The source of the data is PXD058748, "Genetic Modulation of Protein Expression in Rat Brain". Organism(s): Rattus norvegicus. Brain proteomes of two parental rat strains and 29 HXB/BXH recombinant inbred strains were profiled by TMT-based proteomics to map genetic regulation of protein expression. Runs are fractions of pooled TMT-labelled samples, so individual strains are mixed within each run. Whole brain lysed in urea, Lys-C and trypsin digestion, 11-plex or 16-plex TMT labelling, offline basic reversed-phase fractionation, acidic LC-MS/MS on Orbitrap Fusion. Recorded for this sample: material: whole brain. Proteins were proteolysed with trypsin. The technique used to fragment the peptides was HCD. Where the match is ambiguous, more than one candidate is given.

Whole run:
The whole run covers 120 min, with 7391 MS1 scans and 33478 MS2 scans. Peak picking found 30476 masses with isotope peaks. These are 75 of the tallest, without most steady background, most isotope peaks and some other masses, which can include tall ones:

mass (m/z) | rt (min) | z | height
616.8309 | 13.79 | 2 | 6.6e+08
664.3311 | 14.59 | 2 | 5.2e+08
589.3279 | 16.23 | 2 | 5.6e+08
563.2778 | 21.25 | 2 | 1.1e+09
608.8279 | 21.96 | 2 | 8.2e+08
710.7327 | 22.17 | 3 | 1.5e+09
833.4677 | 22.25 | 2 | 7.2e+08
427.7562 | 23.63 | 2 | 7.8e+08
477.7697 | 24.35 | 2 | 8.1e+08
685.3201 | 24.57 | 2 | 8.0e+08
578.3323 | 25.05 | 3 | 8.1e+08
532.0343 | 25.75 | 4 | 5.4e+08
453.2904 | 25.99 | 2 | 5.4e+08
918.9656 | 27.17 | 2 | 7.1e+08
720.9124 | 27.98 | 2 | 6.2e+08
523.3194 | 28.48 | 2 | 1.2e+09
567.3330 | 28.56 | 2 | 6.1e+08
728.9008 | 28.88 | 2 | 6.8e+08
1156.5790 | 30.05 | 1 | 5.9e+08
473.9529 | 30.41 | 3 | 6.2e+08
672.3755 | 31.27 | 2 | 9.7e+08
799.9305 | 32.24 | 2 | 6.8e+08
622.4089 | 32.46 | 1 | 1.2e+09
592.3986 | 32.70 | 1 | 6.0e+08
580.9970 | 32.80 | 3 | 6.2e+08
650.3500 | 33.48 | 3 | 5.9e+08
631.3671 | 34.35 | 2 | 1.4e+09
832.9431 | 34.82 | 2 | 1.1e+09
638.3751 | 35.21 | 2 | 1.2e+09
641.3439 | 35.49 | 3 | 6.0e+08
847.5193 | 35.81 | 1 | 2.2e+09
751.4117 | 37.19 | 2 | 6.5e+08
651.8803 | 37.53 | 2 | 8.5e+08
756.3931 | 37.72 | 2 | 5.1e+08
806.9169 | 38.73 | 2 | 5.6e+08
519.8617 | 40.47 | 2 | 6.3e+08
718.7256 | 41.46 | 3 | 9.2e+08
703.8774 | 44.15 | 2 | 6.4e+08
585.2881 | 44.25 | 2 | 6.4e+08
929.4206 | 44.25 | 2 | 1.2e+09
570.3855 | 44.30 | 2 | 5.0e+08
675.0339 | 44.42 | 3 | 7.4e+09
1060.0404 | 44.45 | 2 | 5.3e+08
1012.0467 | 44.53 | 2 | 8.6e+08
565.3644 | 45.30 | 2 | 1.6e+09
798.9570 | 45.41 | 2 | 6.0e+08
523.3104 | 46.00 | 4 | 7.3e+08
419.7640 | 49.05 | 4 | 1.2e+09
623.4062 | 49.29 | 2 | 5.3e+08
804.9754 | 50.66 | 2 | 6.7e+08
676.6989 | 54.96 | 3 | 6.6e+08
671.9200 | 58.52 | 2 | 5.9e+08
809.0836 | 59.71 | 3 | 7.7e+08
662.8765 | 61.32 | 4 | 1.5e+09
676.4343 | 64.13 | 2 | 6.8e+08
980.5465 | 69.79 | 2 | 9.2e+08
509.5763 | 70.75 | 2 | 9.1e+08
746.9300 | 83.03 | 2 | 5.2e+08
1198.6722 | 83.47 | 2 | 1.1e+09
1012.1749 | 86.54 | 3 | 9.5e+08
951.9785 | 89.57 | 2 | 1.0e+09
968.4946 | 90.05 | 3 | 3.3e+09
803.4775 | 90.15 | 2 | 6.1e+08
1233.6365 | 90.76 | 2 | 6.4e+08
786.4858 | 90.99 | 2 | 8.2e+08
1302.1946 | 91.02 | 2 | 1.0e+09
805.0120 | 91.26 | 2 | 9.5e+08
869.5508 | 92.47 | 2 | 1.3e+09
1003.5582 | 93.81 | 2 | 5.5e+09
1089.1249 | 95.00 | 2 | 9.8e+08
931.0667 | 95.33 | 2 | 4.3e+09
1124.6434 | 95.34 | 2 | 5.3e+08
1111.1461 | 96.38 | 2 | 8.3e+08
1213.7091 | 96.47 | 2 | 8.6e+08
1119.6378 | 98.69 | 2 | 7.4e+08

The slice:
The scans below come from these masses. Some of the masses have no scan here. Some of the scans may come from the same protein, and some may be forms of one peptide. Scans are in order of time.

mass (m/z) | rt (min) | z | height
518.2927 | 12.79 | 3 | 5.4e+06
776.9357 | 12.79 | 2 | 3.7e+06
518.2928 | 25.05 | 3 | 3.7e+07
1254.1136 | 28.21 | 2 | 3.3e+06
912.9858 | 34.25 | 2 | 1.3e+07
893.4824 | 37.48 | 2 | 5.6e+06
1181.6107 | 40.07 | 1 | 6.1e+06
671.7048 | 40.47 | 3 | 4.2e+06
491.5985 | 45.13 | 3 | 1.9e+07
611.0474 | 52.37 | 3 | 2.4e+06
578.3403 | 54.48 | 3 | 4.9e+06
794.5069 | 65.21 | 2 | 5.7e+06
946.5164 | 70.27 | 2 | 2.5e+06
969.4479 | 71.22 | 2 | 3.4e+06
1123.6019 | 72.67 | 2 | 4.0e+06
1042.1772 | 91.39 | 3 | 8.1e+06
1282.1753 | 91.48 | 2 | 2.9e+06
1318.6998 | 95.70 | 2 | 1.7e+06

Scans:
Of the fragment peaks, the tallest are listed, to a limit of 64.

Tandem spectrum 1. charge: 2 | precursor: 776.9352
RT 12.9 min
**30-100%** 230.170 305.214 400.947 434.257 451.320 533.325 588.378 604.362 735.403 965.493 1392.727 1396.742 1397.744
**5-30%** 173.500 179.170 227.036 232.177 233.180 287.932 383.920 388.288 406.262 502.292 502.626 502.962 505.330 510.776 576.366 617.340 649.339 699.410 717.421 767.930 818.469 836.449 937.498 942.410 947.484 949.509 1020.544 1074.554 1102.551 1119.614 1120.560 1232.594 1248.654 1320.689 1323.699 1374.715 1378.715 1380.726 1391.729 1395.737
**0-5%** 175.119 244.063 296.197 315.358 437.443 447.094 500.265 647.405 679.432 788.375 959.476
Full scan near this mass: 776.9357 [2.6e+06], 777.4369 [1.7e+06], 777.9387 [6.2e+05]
Top candidate: [TMTpro]-EVAMTEHK[TMTpro]
Estimated confidence: 0.99
Peaks accounted for: 305.214 cleaved tag; 406.262 a1; 434.257 b1; 451.320 y1; 505.330 a2; 510.776 y6++; 533.325 b2; 576.366 a3; 588.378 y2; 604.362 b3; 699.410 y3-H2O; 717.421 y3; 735.403 b4; 767.930 parent-H2O++; 818.469 y4; 836.449 b5; 937.498 a6; 947.484 b6-H2O; 949.509 y5; 965.493 b6; 1020.544 y6; 1074.554 a7; 1102.551 b7; 1119.614 y7

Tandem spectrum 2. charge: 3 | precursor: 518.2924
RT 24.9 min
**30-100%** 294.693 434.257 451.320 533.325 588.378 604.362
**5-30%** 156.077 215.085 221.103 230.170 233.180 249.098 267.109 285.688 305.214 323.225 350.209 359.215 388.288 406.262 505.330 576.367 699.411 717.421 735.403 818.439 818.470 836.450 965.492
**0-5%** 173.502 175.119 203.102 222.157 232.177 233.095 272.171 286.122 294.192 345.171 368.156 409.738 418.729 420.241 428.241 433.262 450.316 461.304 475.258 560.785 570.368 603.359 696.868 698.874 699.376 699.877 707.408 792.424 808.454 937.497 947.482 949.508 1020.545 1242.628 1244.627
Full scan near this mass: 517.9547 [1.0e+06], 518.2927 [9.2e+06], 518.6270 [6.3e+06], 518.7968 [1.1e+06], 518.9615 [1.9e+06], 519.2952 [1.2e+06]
Same neutral mass as scan 1, at another charge, but 12 min later. Shared peaks include scan 1's b5, b6, y1, y2, y3, y4, y5 and y6.
Top candidate: [TMTpro]-EVAMTEHK[TMTpro]
Estimated confidence: 0.99
Peaks accounted for: 215.085 MT-H2O internal; 233.095 MT internal; 249.098 EH-H2O internal; 267.109 EH internal; 294.693 y2++; 305.214 cleaved tag; 350.209 y3-H2O++; 359.215 y3++; 368.156 TEH internal; 406.262 a1; 409.738 y4++; 434.257 b1; 451.320 y1; 475.258 y5++; 505.330 a2; 533.325 b2; 570.368 y2-H2O; 576.367 a3; 588.378 y2; 604.362 b3; 699.411 y3-H2O; 707.408 a4; 717.421 y3; 735.403 b4; 808.454 a5; 818.439 b5-H2O; 818.470 y4; 836.450 b5; 937.497 a6; 947.482 b6-H2O; 949.508 y5; 965.492 b6; 1020.545 y6

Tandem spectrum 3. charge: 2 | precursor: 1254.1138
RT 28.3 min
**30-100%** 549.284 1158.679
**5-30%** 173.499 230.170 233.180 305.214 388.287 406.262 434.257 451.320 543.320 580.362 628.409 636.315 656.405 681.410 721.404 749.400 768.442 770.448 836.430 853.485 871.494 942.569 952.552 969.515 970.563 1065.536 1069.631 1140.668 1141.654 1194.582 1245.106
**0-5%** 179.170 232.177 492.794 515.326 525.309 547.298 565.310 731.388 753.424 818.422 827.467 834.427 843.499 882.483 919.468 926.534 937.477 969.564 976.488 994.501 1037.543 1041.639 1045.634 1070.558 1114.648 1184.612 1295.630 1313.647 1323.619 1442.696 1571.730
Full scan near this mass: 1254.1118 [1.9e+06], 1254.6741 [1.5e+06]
Top candidate: [TMTpro]-EDSLSTGAEENTSNSTEK[TMTpro]
Estimated confidence: 0.99
Peaks accounted for: 305.214 cleaved tag; 406.262 a1; 434.257 b1; 451.320 y1; 549.284 b2; 580.362 y2; 636.315 b3; 681.410 y3; 721.404 a4; 731.388 b4-H2O; 749.400 b4; 768.442 y4; 818.422 b5-H2O; 836.430 b5; 882.483 y5; 919.468 b6-H2O; 937.477 b6; 969.515 y6; 976.488 b7-H2O; 994.501 b7; 1037.543 a8; 1065.536 b8; 1070.558 y7; 1184.612 y8; 1194.582 b9; 1245.106 parent-H2O++; 1295.630 y9-H2O; 1313.647 y9; 1323.619 b10; 1442.696 y10

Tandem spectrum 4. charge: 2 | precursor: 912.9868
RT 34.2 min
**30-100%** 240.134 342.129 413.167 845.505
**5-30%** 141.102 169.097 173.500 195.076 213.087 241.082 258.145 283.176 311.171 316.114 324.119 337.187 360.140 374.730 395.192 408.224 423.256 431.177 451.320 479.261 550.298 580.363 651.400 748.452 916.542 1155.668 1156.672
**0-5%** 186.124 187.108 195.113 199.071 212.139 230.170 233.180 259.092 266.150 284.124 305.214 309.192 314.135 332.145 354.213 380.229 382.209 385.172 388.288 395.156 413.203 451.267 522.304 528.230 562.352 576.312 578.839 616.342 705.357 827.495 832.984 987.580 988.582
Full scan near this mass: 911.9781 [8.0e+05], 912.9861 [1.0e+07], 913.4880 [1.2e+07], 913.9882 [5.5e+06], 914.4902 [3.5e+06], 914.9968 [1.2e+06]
Top candidate: [Acetyl]-SETAPAAPAAAPPAEK[TMTpro]
Estimated confidence: 0.99
Peaks accounted for: 141.102 AP-CO internal; 169.097 AP internal; 195.113 PP internal; 240.134 APA internal; 241.082 b2-H2O; 259.092 b2; 266.150 APP internal; 305.214 cleaved tag; 311.171 APAA internal; 332.145 a3; 337.187 PAAP internal; 342.129 b3-H2O; 360.140 b3; 395.192 PPAE internal; 408.224 PAAPA internal; 413.167 b4-H2O; 431.177 b4; 451.320 y1; 479.261 PAAPAA internal; 528.230 b5; 562.352 y2-H2O; 580.363 y2; 651.400 y3; 748.452 y4; 827.495 y5-H2O; 845.505 y5; 916.542 y6; 987.580 y7; 1155.668 y9

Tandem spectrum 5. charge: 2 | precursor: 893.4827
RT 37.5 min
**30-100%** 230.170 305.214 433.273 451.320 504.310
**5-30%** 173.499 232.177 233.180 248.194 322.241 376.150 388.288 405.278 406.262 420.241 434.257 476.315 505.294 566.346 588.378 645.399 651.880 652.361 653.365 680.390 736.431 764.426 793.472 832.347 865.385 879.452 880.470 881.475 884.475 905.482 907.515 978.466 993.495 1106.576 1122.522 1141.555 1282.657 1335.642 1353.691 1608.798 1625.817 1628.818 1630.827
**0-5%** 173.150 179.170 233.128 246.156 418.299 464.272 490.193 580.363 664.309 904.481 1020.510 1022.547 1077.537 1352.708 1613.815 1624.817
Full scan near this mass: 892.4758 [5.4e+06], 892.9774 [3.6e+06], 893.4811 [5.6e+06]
Top candidate: [TMTpro]-QAPYDNLNDK[TMTpro]
Estimated confidence: 0.99
Peaks accounted for: 305.214 cleaved tag; 376.150 PYD internal; 405.278 a1; 433.273 b1; 451.320 y1; 476.315 a2; 490.193 PYDN internal; 504.310 b2; 566.346 y2; 680.390 y3; 736.431 a4; 764.426 b4; 793.472 y4; 879.452 b5; 884.475 parent-H2O++; 907.515 y5; 993.495 b6; 1022.547 y6; 1106.576 b7; 1282.657 y8; 1335.642 b9; 1353.691 y9

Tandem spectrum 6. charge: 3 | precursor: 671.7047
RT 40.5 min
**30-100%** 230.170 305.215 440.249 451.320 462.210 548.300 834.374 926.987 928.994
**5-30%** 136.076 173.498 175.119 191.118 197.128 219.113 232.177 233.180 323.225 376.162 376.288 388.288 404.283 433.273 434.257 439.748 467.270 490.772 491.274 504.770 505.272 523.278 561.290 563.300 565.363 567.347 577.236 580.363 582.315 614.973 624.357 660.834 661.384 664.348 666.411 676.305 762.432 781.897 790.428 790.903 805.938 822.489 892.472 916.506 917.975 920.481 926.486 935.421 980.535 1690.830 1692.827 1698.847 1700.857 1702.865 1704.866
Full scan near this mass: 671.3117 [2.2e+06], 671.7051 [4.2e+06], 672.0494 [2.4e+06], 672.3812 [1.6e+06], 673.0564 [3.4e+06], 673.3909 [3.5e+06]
Top candidate: [TMTpro]-EETLREEELEK[TMTpro]
Estimated confidence: 0.90
Peaks accounted for: 305.215 cleaved tag; 434.257 b1; 451.320 y1; 467.270 b5++; 523.278 b6-NH3++; 563.300 b2; 580.363 y2; 660.834 b8++; 664.348 b3; 781.897 b10++; 790.428 y10++; 822.489 y4; 916.506 b5-NH3

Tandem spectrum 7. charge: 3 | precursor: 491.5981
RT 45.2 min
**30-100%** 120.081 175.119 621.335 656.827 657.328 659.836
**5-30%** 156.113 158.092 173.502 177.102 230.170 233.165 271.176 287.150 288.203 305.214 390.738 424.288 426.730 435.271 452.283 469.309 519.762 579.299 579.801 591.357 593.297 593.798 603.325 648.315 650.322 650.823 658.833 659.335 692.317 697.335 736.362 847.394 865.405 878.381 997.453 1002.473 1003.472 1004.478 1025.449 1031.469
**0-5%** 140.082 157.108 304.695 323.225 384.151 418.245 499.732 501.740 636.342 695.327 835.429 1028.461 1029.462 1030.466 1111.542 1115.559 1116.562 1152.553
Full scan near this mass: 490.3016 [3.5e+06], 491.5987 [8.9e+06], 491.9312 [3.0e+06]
Top candidate: [TMTpro]-FREDEGFLR
Estimated confidence: 0.99
Peaks accounted for: 120.081 Imm-F; 157.108 y1-H2O; 158.092 y1-NH3; 175.119 y1; 271.176 y2-NH3; 288.203 y2; 304.695 b2++; 305.214 cleaved tag; 418.245 y3-NH3; 424.288 a1; 426.730 b4++; 435.271 y3; 452.283 b1; 519.762 b6++; 591.357 b2-NH3; 593.297 b7++; 593.798 b7++ isotope; 603.325 y5-H2O; 621.335 y5; 736.362 y6; 835.429 b4-NH3; 847.394 y7-H2O; 865.405 y7; 1004.478 y8-NH3

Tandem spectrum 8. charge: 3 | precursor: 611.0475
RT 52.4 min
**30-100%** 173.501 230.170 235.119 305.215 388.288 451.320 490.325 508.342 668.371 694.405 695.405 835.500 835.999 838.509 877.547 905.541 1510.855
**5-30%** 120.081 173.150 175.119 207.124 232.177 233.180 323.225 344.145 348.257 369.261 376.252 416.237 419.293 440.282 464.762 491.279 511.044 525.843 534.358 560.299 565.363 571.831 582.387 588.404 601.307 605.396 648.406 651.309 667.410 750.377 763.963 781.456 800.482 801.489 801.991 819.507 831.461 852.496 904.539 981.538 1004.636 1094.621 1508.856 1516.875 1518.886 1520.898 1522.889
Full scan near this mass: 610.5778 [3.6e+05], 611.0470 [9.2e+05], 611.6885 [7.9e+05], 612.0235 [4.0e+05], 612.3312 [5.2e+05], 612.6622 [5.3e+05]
Top candidate: [TMTpro]-K[TMTpro]LEALC[Carbamidomethyl]GK[TMTpro]
Estimated confidence: 0.99
Peaks accounted for: 305.215 cleaved tag; 369.261 b1++; 451.320 y1; 490.325 b3++; 508.342 y2; 525.843 b4++; 582.387 b5++; 668.371 y3; 781.456 y4; 852.496 y5; 981.538 y6; 1094.621 y7

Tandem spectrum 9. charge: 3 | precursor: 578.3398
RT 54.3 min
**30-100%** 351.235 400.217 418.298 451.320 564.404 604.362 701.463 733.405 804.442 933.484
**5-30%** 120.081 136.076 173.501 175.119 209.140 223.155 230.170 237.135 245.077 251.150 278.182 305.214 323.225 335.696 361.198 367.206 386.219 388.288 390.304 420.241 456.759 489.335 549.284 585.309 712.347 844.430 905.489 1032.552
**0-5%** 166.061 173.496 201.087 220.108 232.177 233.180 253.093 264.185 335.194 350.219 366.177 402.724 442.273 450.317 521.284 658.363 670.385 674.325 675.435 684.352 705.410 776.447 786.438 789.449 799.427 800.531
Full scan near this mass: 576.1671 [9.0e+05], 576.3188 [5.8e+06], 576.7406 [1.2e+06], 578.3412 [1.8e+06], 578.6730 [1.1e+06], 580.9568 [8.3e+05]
Top candidate: [TMTpro]-LHDELEQIK[TMTpro]
Estimated confidence: 0.99
Peaks accounted for: 278.182 b2++; 305.214 cleaved tag; 335.696 b3++; 390.304 a1; 400.217 b4++; 418.298 b1; 451.320 y1; 456.759 b5++; 521.284 b6++; 564.404 y2; 585.309 b7++; 658.363 y8++; 670.385 b3; 675.435 y3-NH3; 799.427 b4

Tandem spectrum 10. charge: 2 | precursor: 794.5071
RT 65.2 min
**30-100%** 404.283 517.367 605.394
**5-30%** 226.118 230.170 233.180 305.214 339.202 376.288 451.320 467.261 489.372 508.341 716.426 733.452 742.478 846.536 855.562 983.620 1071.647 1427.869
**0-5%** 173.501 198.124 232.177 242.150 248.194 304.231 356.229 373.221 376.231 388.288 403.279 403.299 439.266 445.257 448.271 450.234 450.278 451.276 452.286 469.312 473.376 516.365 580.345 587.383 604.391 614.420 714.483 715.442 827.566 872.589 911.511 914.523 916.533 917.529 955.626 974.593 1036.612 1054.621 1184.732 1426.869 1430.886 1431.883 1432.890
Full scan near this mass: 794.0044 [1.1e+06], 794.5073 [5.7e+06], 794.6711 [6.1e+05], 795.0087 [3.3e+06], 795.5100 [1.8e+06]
Top candidate: [TMTpro]-VLPQLQPGK[TMTpro]
Estimated confidence: 0.99
Peaks accounted for: 198.124 PQ-CO internal; 226.118 PQ internal; 242.150 QL internal; 305.214 cleaved tag; 339.202 LPQ internal; 376.288 a1; 404.283 b1; 451.320 y1; 452.286 LPQL internal; 467.261 PQLQ internal; 489.372 a2; 508.341 y2; 517.367 b2; 587.383 y3-H2O; 605.394 y3; 614.420 b3; 714.483 a4; 715.442 y4-H2O; 716.426 y4-NH3; 733.452 y4; 742.478 b4; 827.566 a5; 846.536 y5; 855.562 b5; 955.626 a6; 974.593 y6; 983.620 b6; 1054.621 y7-NH3; 1071.647 y7; 1184.732 y8

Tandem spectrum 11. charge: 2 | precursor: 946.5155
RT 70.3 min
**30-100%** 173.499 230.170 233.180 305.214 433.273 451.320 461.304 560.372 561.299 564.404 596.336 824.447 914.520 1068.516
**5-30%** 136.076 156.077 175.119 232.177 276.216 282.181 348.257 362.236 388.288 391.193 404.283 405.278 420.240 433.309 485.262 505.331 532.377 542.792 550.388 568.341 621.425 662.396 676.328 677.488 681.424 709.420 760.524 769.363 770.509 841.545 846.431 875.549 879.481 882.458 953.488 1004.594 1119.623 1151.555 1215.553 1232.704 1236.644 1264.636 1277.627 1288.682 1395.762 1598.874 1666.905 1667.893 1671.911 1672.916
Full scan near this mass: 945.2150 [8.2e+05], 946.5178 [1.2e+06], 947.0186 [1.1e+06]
Top candidate: [TMTpro]-QYLDEDM[Oxidation]LLK[TMTpro]
Estimated confidence: 0.99
Peaks accounted for: 136.076 Imm-Y; 305.214 cleaved tag; 405.278 a1; 433.273 b1; 433.309 y1-H2O; 451.320 y1; 564.404 y2; 568.341 a2; 596.336 b2; 677.488 y3; 681.424 a3; 709.420 b3; 760.524 y4-CH4SO; 824.447 b4; 875.549 y5-CH4SO; 914.520 parent-CH4SO++; 953.488 b5; 1004.594 y6-CH4SO; 1068.516 b6; 1119.623 y7-CH4SO; 1151.555 b7-CH4SO; 1215.553 b7; 1232.704 y8-CH4SO; 1264.636 b8-CH4SO; 1395.762 y9-CH4SO

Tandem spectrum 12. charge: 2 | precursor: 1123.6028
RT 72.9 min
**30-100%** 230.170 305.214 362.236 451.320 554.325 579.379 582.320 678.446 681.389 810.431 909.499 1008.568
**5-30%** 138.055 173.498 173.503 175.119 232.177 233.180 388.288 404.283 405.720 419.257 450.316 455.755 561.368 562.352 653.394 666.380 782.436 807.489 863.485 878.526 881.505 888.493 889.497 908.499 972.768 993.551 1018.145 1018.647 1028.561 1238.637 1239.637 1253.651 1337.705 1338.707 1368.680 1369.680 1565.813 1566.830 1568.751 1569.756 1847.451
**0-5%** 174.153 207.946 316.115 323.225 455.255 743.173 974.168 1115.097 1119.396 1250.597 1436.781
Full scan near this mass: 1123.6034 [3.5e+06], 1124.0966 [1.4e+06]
Top candidate: [TMTpro]-GGYVEVVNMDAEVQK[TMTpro]
Estimated confidence: 0.99
Peaks accounted for: 305.214 cleaved tag; 316.115 DAE internal; 362.236 b1; 419.257 b2; 451.320 y1; 554.325 a3; 561.368 y2-H2O; 562.352 y2-NH3; 579.379 y2; 582.320 b3; 653.394 a4; 678.446 y3; 681.389 b4; 782.436 a5; 807.489 y4; 810.431 b5; 878.526 y5; 881.505 a6; 909.499 b6; 993.551 y6; 1008.568 b7; 1115.097 parent-NH3++; 1238.637 y8; 1239.637 y8 isotope; 1253.651 b9; 1337.705 y9; 1338.707 y9 isotope; 1368.680 b10; 1436.781 y10; 1565.813 y11; 1568.751 b12; 1569.756 b12 isotope

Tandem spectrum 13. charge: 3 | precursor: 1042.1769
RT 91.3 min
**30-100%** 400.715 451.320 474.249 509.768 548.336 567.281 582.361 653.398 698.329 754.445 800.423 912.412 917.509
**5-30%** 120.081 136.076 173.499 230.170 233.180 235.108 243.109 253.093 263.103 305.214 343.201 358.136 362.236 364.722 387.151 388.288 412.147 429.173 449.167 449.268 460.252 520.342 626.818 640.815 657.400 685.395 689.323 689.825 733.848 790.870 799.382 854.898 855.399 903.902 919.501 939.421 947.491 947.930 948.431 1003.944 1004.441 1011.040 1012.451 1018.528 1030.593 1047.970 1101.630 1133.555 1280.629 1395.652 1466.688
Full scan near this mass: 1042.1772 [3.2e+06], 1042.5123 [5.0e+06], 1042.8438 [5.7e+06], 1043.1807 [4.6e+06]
Top candidate: [TMTpro]-GSVHDFADFDANQDAEALYTAMK[TMTpro]
Estimated confidence: 0.99
Peaks accounted for: 120.081 Imm-F; 136.076 Imm-Y; 235.108 DF-CO internal; 243.109 NQ internal; 253.093 HD internal; 263.103 DF internal; 305.214 cleaved tag; 343.201 b4++; 358.136 NQD internal; 362.236 b1; 387.151 DAEA internal; 400.715 b5++; 429.173 DANQ internal; 449.167 DFAD internal; 449.268 b2; 451.320 y1; 474.249 b6++; 509.768 b7++; 520.342 a3; 548.336 b3; 567.281 b8++; 582.361 y2; 640.815 b9++; 653.398 y3; 657.400 a4; 685.395 b4; 689.323 b10-H2O++; 689.825 b10-H2O++ isotope; 698.329 b10++; 733.848 b11++; 754.445 y4; 790.870 b12++; 800.423 b5; 854.898 b13++; 855.399 b13++ isotope; 903.902 b14-NH3++; 912.412 b14++; 917.509 y5; 919.501 a6; 939.421 b15-NH3++; 947.491 b6; 947.930 b15++; 948.431 b15++ isotope; 1003.944 b16-NH3++; 1004.441 b16-NH3++ isotope; 1012.451 b16++; 1018.528 b7; 1030.593 y6; 1047.970 b17++; 1101.630 y7; 1133.555 b8; 1280.629 b9; 1395.652 b10; 1466.688 b11

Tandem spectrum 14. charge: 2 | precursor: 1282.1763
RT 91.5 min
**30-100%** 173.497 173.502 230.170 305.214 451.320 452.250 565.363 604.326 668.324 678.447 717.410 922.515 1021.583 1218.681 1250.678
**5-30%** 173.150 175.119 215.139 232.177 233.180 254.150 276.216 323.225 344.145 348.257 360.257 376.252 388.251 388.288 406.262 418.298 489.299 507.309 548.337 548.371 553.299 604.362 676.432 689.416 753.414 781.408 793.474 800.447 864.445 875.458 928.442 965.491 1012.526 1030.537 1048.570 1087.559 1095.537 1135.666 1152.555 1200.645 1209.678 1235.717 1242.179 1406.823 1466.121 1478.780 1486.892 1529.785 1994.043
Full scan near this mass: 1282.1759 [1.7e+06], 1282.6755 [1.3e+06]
Top candidate: [TMTpro]-M[Oxidation]TDIM[Oxidation]TEGITIVEDINK[TMTpro]
Estimated confidence: 0.99
Peaks accounted for: 305.214 cleaved tag; 344.145 VED internal; 451.320 y1; 452.250 b1; 489.299 b2-CH4SO; 548.337 y2-NH3; 553.299 b2; 565.363 y2; 604.326 b3-CH4SO; 668.324 b3; 678.447 y3; 717.410 b4-CH4SO; 753.414 a4; 781.408 b4; 793.474 y4; 864.445 b5-CH4SO; 922.515 y5; 928.442 b5; 965.491 b6-CH4SO; 1021.583 y6; 1218.681 y8-NH3; 1235.717 y8; 1478.780 b11-CH4SO; 1994.043 y15-NH3

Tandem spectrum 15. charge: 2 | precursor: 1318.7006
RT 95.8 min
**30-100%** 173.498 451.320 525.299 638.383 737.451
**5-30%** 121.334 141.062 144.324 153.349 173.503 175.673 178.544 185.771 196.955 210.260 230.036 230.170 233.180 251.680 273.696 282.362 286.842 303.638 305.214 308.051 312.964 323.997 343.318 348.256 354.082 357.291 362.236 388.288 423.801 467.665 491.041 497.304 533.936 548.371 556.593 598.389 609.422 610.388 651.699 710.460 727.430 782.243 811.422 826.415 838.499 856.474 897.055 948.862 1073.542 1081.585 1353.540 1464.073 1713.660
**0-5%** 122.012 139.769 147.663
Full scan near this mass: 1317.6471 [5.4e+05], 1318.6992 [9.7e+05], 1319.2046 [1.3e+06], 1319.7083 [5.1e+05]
Top candidate: [TMTpro]-GYLVTQDELDQTLEEFK[TMTpro]
Estimated confidence: 0.99
Peaks accounted for: 305.214 cleaved tag; 362.236 b1; 451.320 y1; 497.304 a2; 525.299 b2; 598.389 y2; 610.388 a3; 638.383 b3; 727.430 y3; 737.451 b4; 838.499 b5; 856.474 y4; 1081.585 b7

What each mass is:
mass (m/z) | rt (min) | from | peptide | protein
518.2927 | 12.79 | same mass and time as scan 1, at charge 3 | [TMTpro]-EVAMTEHK[TMTpro] | Atp1a3
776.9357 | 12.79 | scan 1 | [TMTpro]-EVAMTEHK[TMTpro] | Atp1a3
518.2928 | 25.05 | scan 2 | [TMTpro]-EVAMTEHK[TMTpro] | Atp1a3
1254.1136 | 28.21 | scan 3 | [TMTpro]-EDSLSTGAEENTSNSTEK[TMTpro] | a variant or close relative of Bcas1
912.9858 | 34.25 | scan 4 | [Acetyl]-SETAPAAPAAAPPAEK[TMTpro] | H1f2
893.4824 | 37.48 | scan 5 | [TMTpro]-QAPYDNLNDK[TMTpro] | Scg2
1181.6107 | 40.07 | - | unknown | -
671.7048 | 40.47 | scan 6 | [TMTpro]-EETLREEELEK[TMTpro] | Mrps25
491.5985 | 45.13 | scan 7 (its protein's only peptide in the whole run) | [TMTpro]-FREDEGFLR | Kcna3 (rests on one peptide)
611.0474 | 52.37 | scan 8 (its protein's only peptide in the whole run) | [TMTpro]-K[TMTpro]LEALC[Carbamidomethyl]GK[TMTpro] | Rcbtb1 (rests on one peptide)
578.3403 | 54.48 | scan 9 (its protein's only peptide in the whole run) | [TMTpro]-LHDELEQIK[TMTpro] | Pibf1 (rests on one peptide)
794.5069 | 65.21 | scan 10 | [TMTpro]-VLPQLQPGK[TMTpro] | Gucy1b1
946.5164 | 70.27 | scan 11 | [TMTpro]-QYLDEDM[Oxidation]LLK[TMTpro] | Scg2
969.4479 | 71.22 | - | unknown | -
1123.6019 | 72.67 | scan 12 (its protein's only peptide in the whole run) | [TMTpro]-GGYVEVVNMDAEVQK[TMTpro] | Gpt (rests on one peptide)
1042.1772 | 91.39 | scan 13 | [TMTpro]-GSVHDFADFDANQDAEALYTAMK[TMTpro] | Anxa6
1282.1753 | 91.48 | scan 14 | [TMTpro]-M[Oxidation]TDIM[Oxidation]TEGITIVEDINK[TMTpro] | Stxbp1
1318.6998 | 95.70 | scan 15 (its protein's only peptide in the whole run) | [TMTpro]-GYLVTQDELDQTLEEFK[TMTpro] | Polr2e (rests on one peptide)

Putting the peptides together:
- Scans 5 and 11: 2 peptides of Secretogranin-2 (Scg2, P10362). These scans cover residues 493-502 and 585-594 of its 619 residues.